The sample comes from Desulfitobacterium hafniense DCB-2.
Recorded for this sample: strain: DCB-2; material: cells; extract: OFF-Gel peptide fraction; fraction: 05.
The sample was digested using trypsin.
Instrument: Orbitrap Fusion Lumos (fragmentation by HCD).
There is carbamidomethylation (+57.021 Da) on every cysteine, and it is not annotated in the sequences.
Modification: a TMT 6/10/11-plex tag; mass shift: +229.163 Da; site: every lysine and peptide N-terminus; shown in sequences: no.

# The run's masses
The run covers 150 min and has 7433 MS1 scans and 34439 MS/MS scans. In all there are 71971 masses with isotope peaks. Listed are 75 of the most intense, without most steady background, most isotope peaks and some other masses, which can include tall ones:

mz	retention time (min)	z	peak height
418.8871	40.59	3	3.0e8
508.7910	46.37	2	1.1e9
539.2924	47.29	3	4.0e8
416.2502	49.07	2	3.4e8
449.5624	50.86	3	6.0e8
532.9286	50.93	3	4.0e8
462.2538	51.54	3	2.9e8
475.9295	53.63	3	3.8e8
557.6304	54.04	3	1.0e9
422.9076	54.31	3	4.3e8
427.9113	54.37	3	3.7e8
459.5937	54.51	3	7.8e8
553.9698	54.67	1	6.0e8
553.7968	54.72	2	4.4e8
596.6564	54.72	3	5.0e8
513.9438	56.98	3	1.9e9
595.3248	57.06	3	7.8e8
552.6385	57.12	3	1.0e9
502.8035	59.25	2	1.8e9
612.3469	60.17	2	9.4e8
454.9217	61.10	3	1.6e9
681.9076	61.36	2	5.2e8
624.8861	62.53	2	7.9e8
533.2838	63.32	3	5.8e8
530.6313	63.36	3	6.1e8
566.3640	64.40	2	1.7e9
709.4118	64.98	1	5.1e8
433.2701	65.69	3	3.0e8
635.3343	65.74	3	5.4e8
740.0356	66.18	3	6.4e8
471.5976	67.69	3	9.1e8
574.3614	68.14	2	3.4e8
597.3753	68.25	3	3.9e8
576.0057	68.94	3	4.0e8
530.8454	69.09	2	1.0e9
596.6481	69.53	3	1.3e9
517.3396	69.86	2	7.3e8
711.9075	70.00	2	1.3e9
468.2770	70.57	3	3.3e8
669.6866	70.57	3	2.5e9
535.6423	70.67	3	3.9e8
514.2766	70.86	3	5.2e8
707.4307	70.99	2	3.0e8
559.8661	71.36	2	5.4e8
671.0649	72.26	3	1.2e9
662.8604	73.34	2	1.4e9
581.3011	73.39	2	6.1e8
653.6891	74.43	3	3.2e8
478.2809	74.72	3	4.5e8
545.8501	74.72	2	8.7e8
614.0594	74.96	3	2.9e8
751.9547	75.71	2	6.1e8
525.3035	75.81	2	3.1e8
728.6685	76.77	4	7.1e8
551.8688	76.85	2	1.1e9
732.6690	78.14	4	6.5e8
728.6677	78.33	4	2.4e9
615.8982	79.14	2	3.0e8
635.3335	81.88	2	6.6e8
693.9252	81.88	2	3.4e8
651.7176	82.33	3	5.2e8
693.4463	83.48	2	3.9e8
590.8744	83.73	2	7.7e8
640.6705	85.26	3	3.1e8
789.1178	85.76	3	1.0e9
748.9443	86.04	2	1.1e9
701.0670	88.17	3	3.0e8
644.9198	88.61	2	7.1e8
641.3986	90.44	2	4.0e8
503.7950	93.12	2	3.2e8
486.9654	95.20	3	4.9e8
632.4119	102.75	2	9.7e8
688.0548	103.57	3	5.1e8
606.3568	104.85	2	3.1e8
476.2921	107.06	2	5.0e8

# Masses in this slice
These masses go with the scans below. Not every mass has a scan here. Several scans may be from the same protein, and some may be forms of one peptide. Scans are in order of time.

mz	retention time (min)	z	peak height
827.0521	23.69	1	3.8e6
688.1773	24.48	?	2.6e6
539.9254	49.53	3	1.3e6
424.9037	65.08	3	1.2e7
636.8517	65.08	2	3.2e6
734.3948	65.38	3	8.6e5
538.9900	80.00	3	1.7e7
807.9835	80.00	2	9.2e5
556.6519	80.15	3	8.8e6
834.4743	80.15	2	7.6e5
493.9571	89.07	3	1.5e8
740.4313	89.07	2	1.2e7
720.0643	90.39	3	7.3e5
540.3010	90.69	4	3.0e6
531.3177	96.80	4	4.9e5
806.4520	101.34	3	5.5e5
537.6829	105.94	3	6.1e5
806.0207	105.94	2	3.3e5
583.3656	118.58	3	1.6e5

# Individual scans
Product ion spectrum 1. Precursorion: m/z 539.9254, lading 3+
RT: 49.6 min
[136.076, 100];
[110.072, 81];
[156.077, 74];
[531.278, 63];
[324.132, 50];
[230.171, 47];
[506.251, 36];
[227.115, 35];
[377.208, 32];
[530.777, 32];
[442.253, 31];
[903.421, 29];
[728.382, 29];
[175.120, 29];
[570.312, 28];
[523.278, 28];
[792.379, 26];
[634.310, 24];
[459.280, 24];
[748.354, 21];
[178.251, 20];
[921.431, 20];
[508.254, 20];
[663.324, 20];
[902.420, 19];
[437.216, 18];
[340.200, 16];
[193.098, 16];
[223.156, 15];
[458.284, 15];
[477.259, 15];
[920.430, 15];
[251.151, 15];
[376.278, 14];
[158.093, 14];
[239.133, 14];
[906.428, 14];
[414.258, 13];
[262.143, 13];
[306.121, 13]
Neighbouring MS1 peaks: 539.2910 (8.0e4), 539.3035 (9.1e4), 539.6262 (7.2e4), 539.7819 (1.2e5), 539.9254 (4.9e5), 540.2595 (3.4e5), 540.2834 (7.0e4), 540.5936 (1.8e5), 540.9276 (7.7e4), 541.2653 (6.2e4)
Proposed sequence: M(ox)EQTGYGEHIAH (prob. 99%)
Peak labels: 110.072 [H immonium], 136.076 [Y immonium], 156.077 [y1], 223.156 [int HI-CO], 227.115 [y2], 230.171 [whole tag], 239.133 [y4++], 251.151 [int HI], 306.121 [int GEH-H2O], 324.132 [int GEH], 340.200 [y3], 377.208 [b1], 437.216 [int GEHI], 442.253 [b2-CH4SO], 477.259 [y4], 506.251 [b2], 570.312 [b3-CH4SO], 634.310 [b3], 663.324 [y6], 728.382 [b5-CH4SO], 792.379 [b5]

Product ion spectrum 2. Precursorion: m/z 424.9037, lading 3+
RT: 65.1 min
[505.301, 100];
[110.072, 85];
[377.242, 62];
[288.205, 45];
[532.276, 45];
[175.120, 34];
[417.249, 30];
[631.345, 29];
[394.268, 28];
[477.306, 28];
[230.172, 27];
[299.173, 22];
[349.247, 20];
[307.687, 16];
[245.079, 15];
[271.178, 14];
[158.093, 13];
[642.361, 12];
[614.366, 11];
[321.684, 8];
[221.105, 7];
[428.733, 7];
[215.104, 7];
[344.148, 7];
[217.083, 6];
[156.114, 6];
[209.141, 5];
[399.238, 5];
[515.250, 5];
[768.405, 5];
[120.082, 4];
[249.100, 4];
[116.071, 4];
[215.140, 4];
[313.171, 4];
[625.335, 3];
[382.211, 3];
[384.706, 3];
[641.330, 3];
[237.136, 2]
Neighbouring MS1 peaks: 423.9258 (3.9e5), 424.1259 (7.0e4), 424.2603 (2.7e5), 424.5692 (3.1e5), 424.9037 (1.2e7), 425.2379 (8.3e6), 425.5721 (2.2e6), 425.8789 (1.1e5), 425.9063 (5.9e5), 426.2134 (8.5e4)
Proposed sequence: FQHVDELR (prob. 99%)
Peak labels: 110.072 [H immonium], 120.082 [F immonium], 158.093 [y1-NH3], 175.120 [y1], 209.141 [int HV-CO], 215.104 [int VD], 217.083 [int DE-CO], 230.172 [whole tag], 237.136 [int HV], 245.079 [int DE], 271.178 [y2-NH3], 288.205 [y2], 313.171 [b3-NH3++], 321.684 [b3++], 344.148 [int VDE], 349.247 [a1], 377.242 [b1], 384.706 [y6++], 399.238 [y3-H2O], 417.249 [y3], 428.733 [b5++], 477.306 [a2], 505.301 [b2], 515.250 [y4-NH3], 532.276 [y4], 614.366 [a3], 625.335 [b3-NH3], 631.345 [y5], 642.361 [b3], 768.405 [y6]

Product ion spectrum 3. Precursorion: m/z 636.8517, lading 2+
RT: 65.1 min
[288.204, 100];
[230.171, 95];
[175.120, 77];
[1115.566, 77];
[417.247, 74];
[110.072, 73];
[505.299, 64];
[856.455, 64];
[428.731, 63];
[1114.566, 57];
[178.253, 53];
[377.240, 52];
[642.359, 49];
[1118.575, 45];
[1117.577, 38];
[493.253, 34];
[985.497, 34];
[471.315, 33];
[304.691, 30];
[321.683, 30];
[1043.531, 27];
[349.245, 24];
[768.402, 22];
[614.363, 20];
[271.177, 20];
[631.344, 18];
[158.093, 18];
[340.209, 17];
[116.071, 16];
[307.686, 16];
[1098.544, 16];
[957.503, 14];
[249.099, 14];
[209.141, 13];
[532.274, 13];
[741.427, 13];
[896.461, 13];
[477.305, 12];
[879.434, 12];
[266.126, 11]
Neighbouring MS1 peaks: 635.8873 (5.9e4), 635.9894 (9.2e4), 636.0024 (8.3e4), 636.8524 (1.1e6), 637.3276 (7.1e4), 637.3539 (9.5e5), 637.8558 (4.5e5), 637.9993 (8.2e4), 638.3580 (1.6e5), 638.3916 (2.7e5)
Same neutral mass as scan 2, in a different charge state and at about the same time. The peaks in common include that scan's b3, b5++, y1, y2, y3, y4, y5 and y6.
Proposed sequence: FQHVDELR (prob. 99%)
Peak labels: 110.072 [H immonium], 158.093 [y1-NH3], 175.120 [y1], 230.171 [whole tag], 266.126 [int QH], 271.177 [y2-NH3], 288.204 [y2], 349.245 [a1], 377.240 [b1], 417.247 [y3], 428.731 [b5++], 477.305 [a2], 493.253 [b6++], 505.299 [b2], 532.274 [y4], 614.363 [a3], 631.344 [y5], 642.359 [b3], 741.427 [b4], 768.402 [y6], 856.455 [b5], 879.434 [y7-NH3], 896.461 [y7], 957.503 [a6], 985.497 [b6]

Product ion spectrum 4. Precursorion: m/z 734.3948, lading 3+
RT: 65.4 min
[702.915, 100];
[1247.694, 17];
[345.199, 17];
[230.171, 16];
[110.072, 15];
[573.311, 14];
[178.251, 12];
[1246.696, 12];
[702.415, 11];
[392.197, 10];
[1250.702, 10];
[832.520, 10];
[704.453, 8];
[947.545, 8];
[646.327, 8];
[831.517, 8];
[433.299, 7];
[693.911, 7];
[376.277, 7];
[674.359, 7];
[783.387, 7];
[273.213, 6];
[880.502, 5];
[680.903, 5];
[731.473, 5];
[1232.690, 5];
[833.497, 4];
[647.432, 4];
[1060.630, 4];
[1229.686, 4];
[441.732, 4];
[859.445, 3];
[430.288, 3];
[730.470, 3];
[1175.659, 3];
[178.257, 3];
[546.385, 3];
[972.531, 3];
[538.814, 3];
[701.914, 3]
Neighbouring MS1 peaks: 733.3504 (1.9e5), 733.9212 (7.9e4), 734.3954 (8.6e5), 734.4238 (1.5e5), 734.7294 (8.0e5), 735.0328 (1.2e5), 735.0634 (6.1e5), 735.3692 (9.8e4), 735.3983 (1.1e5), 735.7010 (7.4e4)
Proposed sequence: ETGEHVFTTHEGGLTK (prob. 90%)
Peak labels: 110.072 [H immonium], 230.171 [whole tag], 376.277 [y1], 392.197 [b5++], 441.732 [b6++], 646.327 [b4], 647.432 [y4], 704.453 [y5], 783.387 [b5], 833.497 [y6]

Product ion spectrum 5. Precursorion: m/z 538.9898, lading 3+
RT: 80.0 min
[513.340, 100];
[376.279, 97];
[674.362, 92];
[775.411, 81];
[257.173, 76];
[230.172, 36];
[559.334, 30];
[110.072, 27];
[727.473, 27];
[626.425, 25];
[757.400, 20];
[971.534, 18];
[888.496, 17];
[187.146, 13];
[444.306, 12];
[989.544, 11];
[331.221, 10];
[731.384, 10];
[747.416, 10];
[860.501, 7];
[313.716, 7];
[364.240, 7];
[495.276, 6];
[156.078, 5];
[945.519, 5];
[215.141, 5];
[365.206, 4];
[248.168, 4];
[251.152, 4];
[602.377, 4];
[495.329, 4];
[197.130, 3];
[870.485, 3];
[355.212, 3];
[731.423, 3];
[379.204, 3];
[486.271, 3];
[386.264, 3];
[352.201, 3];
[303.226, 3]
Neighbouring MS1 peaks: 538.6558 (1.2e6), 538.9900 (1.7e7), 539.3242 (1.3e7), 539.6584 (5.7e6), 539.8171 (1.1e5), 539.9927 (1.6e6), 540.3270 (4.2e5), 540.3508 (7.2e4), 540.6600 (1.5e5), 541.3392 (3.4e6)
Proposed sequence: TLDDTITLHK (prob. 99%)
Peak labels: 110.072 [H immonium], 187.146 [int TI-CO], 197.130 [int TI-H2O], 215.141 [int TI], 230.172 [whole tag], 251.152 [int LH], 257.173 [y2++], 303.226 [a1], 313.716 [y3++], 331.221 [b1], 352.201 [int TLH], 364.240 [y4++], 376.279 [y1], 444.306 [b2], 495.329 [y2-H2O], 513.340 [y2], 559.334 [b3], 626.425 [y3], 674.362 [b4], 727.473 [y4], 747.416 [a5], 757.400 [b5-H2O], 775.411 [b5], 860.501 [a6], 870.485 [b6-H2O], 888.496 [b6], 971.534 [b7-H2O], 989.544 [b7]

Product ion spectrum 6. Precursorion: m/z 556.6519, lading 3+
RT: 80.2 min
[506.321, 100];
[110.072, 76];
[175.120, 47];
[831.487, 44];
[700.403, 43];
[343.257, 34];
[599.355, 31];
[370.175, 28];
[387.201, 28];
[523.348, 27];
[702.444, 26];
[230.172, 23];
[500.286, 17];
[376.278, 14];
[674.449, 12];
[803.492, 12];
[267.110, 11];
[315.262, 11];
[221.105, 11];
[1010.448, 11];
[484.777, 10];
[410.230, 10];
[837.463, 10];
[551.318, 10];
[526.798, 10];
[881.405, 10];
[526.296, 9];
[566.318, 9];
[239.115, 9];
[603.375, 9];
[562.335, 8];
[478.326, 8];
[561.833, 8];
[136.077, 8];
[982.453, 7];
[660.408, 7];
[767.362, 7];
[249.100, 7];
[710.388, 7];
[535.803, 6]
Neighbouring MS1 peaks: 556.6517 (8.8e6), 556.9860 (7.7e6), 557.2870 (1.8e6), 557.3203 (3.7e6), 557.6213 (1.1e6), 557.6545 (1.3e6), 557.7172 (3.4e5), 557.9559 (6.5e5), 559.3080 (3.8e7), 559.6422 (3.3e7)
Proposed sequence: LYPVEHTVIPDR (prob. 99%)
Peak labels: 110.072 [H immonium], 136.077 [Y immonium], 175.120 [y1], 221.105 [int HT-H2O], 230.172 [whole tag], 239.115 [int HT], 249.100 [int EH-H2O], 267.110 [int EH], 315.262 [a1], 343.257 [b1], 370.175 [y3-NH3], 387.201 [y3], 410.230 [y7-H2O++], 478.326 [a2], 484.777 [b6++], 500.286 [y4], 506.321 [b2], 526.296 [b7-H2O++], 526.798 [b7-H2O++ 13C], 599.355 [y5], 603.375 [b3], 674.449 [a4], 700.403 [y6], 702.444 [b4], 803.492 [a5], 831.487 [b5], 837.463 [y7]

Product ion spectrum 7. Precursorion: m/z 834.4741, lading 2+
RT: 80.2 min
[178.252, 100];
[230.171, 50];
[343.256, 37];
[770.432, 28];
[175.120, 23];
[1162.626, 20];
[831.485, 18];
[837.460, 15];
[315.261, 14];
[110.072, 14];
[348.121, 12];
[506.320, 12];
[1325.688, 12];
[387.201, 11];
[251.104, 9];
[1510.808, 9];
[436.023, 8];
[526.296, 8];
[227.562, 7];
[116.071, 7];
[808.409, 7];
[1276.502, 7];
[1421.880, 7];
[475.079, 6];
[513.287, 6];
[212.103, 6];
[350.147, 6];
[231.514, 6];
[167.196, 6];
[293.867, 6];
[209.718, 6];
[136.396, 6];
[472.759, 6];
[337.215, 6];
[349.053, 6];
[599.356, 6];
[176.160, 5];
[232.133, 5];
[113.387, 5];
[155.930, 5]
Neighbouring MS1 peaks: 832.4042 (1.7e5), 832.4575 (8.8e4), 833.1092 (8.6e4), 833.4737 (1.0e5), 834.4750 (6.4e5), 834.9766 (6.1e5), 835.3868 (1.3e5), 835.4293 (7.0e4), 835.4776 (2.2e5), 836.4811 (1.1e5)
The same neutral mass as scan 6, at another charge and at about the same time. The peaks in common include scan 6's b1, b2, b5, y1, y3, y5 and y7.
Proposed sequence: LYPVEHTVIPDR (prob. 99%)
Peak labels: 110.072 [H immonium], 175.120 [y1], 230.171 [whole tag], 315.261 [a1], 343.256 [b1], 387.201 [y3], 506.320 [b2], 526.296 [b7-H2O++], 599.356 [y5], 831.485 [b5], 837.460 [y7], 1162.626 [y10], 1325.688 [y11]

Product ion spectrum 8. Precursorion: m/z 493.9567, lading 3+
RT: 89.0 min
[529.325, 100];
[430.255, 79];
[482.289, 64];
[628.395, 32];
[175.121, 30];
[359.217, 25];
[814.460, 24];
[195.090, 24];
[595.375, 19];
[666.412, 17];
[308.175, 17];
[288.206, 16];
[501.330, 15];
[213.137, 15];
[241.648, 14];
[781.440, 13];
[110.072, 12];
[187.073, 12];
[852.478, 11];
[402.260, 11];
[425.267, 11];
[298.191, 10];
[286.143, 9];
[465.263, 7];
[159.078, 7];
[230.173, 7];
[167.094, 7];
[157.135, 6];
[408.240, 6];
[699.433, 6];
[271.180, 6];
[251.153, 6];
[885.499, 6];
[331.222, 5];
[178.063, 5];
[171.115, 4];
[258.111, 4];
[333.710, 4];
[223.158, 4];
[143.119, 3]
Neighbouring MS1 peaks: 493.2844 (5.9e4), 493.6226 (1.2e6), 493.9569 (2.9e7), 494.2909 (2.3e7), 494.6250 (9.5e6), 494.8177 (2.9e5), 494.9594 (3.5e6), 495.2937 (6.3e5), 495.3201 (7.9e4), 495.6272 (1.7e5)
Proposed sequence: EAVVADALGHLR (prob. 99%)
Peak labels: 110.072 [H immonium], 143.119 [int AV-CO], 159.078 [int AD-CO], 167.094 [int GH-CO], 171.115 [int AV], 175.121 [y1], 187.073 [int AD], 195.090 [int GH], 213.137 [y3++], 223.158 [int HL-CO], 230.173 [whole tag], 241.648 [y4++], 251.153 [int HL], 258.111 [int ADA], 271.180 [y2-NH3], 286.143 [int VAD], 288.206 [y2], 298.191 [y5++], 308.175 [int LGH], 331.222 [a1], 333.710 [y6++], 359.217 [b1], 402.260 [a2], 408.240 [y3-NH3], 425.267 [y3], 430.255 [b2], 465.263 [y4-NH3], 482.289 [y4], 501.330 [a3], 529.325 [b3], 595.375 [y5], 628.395 [b4], 666.412 [y6], 699.433 [b5], 781.440 [y7], 814.460 [b6], 852.478 [y8], 885.499 [b7]

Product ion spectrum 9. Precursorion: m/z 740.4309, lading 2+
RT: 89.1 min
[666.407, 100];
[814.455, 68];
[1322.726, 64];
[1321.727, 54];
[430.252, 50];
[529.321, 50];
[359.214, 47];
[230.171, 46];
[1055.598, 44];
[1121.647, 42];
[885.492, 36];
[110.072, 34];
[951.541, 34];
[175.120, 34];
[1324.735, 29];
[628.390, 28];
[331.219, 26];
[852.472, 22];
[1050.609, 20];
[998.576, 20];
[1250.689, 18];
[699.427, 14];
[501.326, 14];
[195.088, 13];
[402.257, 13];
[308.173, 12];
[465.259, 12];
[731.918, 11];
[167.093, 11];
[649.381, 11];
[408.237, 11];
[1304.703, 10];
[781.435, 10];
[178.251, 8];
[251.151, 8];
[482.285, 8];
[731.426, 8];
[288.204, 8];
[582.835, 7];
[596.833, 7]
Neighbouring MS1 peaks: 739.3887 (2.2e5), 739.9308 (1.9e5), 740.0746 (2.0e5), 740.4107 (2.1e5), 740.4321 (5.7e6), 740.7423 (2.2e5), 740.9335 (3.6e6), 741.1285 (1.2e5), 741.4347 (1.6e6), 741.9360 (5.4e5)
Same neutral mass as scan 8, at another charge and at about the same time. Shared peaks include that scan's b6, b7, y1, y2, y4, y6, y7 and y8.
Proposed sequence: EAVVADALGHLR (prob. 99%)
Peak labels: 110.072 [H immonium], 167.093 [int GH-CO], 175.120 [y1], 195.088 [int GH], 230.171 [whole tag], 251.151 [int HL], 288.204 [y2], 308.173 [int LGH], 331.219 [a1], 359.214 [b1], 402.257 [a2], 408.237 [y3-NH3], 430.252 [b2], 465.259 [y4-NH3], 482.285 [y4], 501.326 [a3], 529.321 [b3], 596.833 [b10++], 628.390 [b4], 649.381 [y6-NH3], 666.407 [y6], 699.427 [b5], 731.426 [prec-H2O++], 731.918 [prec-NH3++], 781.435 [y7], 814.455 [b6], 852.472 [y8], 885.492 [b7], 951.541 [y9], 998.576 [b8], 1050.609 [y10], 1055.598 [b9], 1121.647 [y11]

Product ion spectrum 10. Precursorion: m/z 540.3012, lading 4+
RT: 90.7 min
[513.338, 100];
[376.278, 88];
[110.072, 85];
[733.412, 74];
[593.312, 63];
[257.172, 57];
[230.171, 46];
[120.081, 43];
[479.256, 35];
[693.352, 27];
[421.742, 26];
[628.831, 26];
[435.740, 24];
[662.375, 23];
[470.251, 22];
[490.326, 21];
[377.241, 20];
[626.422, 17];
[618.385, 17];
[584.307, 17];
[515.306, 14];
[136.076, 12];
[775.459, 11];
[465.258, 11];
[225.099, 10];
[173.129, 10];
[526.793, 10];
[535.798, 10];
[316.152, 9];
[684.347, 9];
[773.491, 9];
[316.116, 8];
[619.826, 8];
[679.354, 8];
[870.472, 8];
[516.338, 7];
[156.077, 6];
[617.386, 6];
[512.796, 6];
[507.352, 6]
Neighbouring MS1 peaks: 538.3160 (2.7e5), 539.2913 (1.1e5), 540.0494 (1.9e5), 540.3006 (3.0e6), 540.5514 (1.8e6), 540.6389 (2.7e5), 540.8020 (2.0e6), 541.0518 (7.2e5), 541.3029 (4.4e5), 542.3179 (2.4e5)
Proposed sequence: FLQDHSIDAEFIHK (prob. 99%)
Peak labels: 110.072 [H immonium], 120.081 [F immonium], 225.099 [int HS], 230.171 [whole tag], 257.172 [y2++], 316.116 [int DAE], 316.152 [int SID], 376.278 [y1], 377.241 [b1], 435.740 [b5++], 470.251 [b6-H2O++], 479.256 [b6++], 490.326 [b2], 513.338 [y2], 526.793 [b7-H2O++], 535.798 [b7++], 584.307 [b8-H2O++], 593.312 [b8++], 618.385 [b3], 619.826 [b9-H2O++], 626.422 [y3], 628.831 [b9++], 684.347 [b10-H2O++], 693.352 [b10++], 733.412 [b4], 773.491 [y4], 870.472 [b5]

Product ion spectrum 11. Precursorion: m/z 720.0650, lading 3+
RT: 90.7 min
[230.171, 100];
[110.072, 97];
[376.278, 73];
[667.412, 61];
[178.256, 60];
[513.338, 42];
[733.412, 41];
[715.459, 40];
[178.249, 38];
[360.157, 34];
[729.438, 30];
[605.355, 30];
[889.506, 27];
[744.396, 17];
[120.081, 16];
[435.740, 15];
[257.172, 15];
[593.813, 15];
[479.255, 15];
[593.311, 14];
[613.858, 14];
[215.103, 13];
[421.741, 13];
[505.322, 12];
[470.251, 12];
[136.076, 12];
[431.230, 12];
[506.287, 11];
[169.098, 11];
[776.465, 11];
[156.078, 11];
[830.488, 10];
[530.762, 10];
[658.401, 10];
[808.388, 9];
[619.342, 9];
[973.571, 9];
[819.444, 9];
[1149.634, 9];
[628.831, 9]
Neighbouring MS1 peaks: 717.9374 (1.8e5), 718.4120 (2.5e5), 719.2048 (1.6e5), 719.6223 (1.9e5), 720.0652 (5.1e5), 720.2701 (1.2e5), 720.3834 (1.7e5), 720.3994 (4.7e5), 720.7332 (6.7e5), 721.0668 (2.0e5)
Same neutral mass as scan 10, in a different charge state and at about the same time. Shared peaks include scan 10's b4, b5++, b6++, b8++, b9++, y1, y2 and y2++.
Proposed sequence: FLQDHSIDAEFIHK (prob. 98%)
Peak labels: 110.072 [H immonium], 120.081 [F immonium], 230.171 [whole tag], 257.172 [y2++], 376.278 [y1], 435.740 [b5++], 470.251 [b6-H2O++], 479.255 [b6++], 513.338 [y2], 593.311 [b8++], 593.813 [b8++ 13C], 628.831 [b9++], 733.412 [b4], 973.571 [y6]

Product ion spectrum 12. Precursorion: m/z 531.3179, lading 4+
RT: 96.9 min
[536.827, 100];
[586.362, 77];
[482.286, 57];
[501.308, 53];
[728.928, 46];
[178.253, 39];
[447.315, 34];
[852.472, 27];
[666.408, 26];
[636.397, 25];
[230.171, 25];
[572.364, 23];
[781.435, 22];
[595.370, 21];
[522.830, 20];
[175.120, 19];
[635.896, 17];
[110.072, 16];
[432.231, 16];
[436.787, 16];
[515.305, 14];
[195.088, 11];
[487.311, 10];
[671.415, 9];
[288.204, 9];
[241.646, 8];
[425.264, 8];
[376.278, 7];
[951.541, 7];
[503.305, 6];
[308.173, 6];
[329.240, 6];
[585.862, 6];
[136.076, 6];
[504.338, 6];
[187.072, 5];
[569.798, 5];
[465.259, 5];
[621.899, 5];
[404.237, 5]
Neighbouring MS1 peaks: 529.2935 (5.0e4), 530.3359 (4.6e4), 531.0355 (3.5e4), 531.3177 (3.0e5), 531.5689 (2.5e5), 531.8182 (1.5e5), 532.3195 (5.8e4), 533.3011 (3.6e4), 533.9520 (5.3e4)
Relative to scan 8, the neutral mass is about 642.39 Da heavier. The peaks in common include scan 8's y2, y3, y4, y4++, y5, y6, y7 and y8.
Proposed sequence: VADKEAVVADALGHLR (prob. 99%)
Peak labels: 110.072 [H immonium], 175.120 [y1], 187.072 [int AD], 195.088 [int GH], 230.171 [whole tag], 241.646 [y4++], 288.204 [y2], 308.173 [int LGH], 329.240 [b1], 425.264 [y3], 436.787 [b4++], 465.259 [y4-NH3], 482.286 [y4], 487.311 [a3], 501.308 [b5++], 515.305 [b3], 536.827 [b6++], 586.362 [b7++], 595.370 [y5], 635.896 [b8++], 636.397 [b8++ 13C], 666.408 [y6], 671.415 [b9++], 728.928 [b10++], 781.435 [y7], 852.472 [y8], 951.541 [y9]

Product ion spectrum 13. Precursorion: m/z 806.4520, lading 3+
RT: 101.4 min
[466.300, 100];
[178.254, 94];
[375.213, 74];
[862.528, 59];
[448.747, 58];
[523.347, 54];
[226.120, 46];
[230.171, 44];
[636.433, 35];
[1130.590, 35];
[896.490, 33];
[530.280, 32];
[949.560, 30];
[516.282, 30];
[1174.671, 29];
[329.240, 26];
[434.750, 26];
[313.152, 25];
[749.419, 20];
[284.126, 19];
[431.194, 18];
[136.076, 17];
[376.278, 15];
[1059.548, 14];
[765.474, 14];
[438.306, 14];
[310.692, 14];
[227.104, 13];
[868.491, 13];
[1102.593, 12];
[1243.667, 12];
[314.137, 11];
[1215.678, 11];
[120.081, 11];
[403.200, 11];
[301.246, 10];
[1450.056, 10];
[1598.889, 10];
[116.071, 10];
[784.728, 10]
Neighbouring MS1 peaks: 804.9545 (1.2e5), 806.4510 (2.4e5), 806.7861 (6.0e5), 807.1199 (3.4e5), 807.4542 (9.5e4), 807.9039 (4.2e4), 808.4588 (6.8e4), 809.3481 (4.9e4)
Proposed sequence: VHPGEFYALPQSPQ(deam)IFK (prob. 99%)
Peak labels: 120.081 [F immonium], 136.076 [Y immonium], 226.120 [int PQ], 227.104 [int PQ(deam)], 230.171 [whole tag], 284.126 [int PGE], 301.246 [a1], 310.692 [b4++], 313.152 [int PQS], 314.137 [int SPQ(deam)], 329.240 [b1], 375.213 [b5++], 376.278 [y1], 431.194 [int PGEF], 438.306 [a2], 448.747 [b6++], 466.300 [b2], 523.347 [y2], 530.280 [b7++], 636.433 [y3], 749.419 [b5], 765.474 [y4], 862.528 [y5], 868.491 [a6], 896.490 [b6], 949.560 [y6], 1059.548 [b7], 1102.593 [a8], 1130.590 [b8], 1174.671 [y8], 1215.678 [a9], 1243.667 [b9]

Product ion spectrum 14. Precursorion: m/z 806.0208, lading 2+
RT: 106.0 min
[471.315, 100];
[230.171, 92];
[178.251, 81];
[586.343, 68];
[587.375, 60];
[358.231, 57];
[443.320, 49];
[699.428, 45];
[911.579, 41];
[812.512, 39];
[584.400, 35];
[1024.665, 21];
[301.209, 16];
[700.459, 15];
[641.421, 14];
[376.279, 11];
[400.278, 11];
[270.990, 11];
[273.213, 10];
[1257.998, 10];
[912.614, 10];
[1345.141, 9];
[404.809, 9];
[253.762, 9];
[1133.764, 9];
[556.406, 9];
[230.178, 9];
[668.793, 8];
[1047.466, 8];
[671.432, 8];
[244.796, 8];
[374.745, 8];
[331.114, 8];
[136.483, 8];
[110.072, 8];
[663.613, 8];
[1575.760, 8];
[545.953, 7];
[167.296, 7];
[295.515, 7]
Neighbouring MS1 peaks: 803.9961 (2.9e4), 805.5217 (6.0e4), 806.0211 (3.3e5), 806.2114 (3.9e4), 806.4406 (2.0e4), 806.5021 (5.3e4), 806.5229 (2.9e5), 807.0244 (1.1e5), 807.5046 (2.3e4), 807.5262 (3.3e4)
Proposed sequence: LGADIIVLPNK (prob. 99%)
Peak labels: 230.171 [whole tag], 376.279 [y1], 400.278 [b2], 443.320 [a3], 471.315 [b3], 586.343 [b4], 587.375 [y3], 671.432 [a5], 699.428 [b5], 700.459 [y4], 812.512 [b6], 911.579 [b7], 912.614 [y6], 1024.665 [b8]

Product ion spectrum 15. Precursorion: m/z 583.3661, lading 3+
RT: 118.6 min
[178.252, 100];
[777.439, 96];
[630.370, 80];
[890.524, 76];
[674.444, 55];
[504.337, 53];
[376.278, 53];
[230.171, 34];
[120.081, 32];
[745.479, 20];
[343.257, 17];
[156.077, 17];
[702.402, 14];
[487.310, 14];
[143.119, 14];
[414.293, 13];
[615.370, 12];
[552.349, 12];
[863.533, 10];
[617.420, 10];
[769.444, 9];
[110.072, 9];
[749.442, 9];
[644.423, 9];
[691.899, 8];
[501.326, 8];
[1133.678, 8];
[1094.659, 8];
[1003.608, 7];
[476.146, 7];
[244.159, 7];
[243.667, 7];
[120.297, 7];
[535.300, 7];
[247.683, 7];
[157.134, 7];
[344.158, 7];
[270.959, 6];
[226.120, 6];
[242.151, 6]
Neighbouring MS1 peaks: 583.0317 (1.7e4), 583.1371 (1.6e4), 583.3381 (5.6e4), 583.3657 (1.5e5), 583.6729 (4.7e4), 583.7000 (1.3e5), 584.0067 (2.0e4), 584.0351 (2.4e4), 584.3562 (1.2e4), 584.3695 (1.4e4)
Proposed sequence: IATDFLIAGLQK (prob. 99%)
Peak labels: 120.081 [F immonium], 230.171 [whole tag], 242.151 [int LQ], 244.159 [y2-NH3++], 343.257 [b1], 376.278 [y1], 414.293 [b2], 487.310 [y2-NH3], 504.337 [y2], 617.420 [y3], 630.370 [b4], 674.444 [y4], 745.479 [y5], 749.442 [a5], 777.439 [b5], 890.524 [b6], 1003.608 [b7]
Looks chimeric with: LASNSLLDGLVFGGR (3+), giving 501.326 [b3], 535.300 [y5], 615.370 [b4], 702.402 [b5]

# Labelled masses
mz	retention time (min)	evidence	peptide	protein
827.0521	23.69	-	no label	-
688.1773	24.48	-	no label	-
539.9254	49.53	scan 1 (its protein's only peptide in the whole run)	M(ox)EQTGYGEHIAH	Transcriptional regulator, AbiEi antitoxin, Type IV TA system (B8FXQ1) (rests on one peptide)
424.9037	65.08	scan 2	FQHVDELR	murA
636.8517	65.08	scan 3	FQHVDELR	murA
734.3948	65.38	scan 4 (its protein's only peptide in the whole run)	ETGEHVFTTHEGGLTK	Thioredoxin domain protein (B8G159) (rests on one peptide)
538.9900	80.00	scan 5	TLDDTITLHK	Restriction modification system DNA specificity domain protein (B8FSH8)
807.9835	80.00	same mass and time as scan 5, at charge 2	TLDDTITLHK	Restriction modification system DNA specificity domain protein (B8FSH8)
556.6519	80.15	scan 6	LYPVEHTVIPDR	murA
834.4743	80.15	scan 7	LYPVEHTVIPDR	murA
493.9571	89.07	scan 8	EAVVADALGHLR	aspS
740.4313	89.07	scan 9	EAVVADALGHLR	aspS
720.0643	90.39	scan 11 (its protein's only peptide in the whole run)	FLQDHSIDAEFIHK	Carbamoyl-phosphate synthase, large subunit (B8G1P6) (rests on one peptide)
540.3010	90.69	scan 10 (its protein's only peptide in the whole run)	FLQDHSIDAEFIHK	Carbamoyl-phosphate synthase, large subunit (B8G1P6) (rests on one peptide)
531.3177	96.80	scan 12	VADKEAVVADALGHLR	aspS
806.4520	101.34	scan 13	VHPGEFYALPQSPQ(deam)IFK	aspS
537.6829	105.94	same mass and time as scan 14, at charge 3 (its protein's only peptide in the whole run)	LGADIIVLPNK	ABC3 transporter permease C-terminal domain-containing protein (B8FQ31) (rests on one peptide)
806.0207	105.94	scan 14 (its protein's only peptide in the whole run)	LGADIIVLPNK	ABC3 transporter permease C-terminal domain-containing protein (B8FQ31) (rests on one peptide)
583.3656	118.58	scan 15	IATDFLIAGLQK	Restriction modification system DNA specificity domain protein (B8FSH8)

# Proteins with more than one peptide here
- Scans 2, 3, 6 and 7: 2 peptides of UDP-N-acetylglucosamine 1-carboxyvinyltransferase (murA, B8FT54). These scans cover residues 223-234 and 333-340 of its 419 residues.
- Scans 5 and 15: 2 peptides of Restriction modification system DNA specificity domain protein (Dhaf_3953, B8FSH8). These scans cover residues 125-136 and 182-191 of its 413 residues.
- Scans 8, 9, 12 and 13: 3 peptides of Aspartate--tRNA(Asp/Asn) ligase (aspS, B8FQR6). These scans cover residues 187-203 and 395-410 of its 592 residues.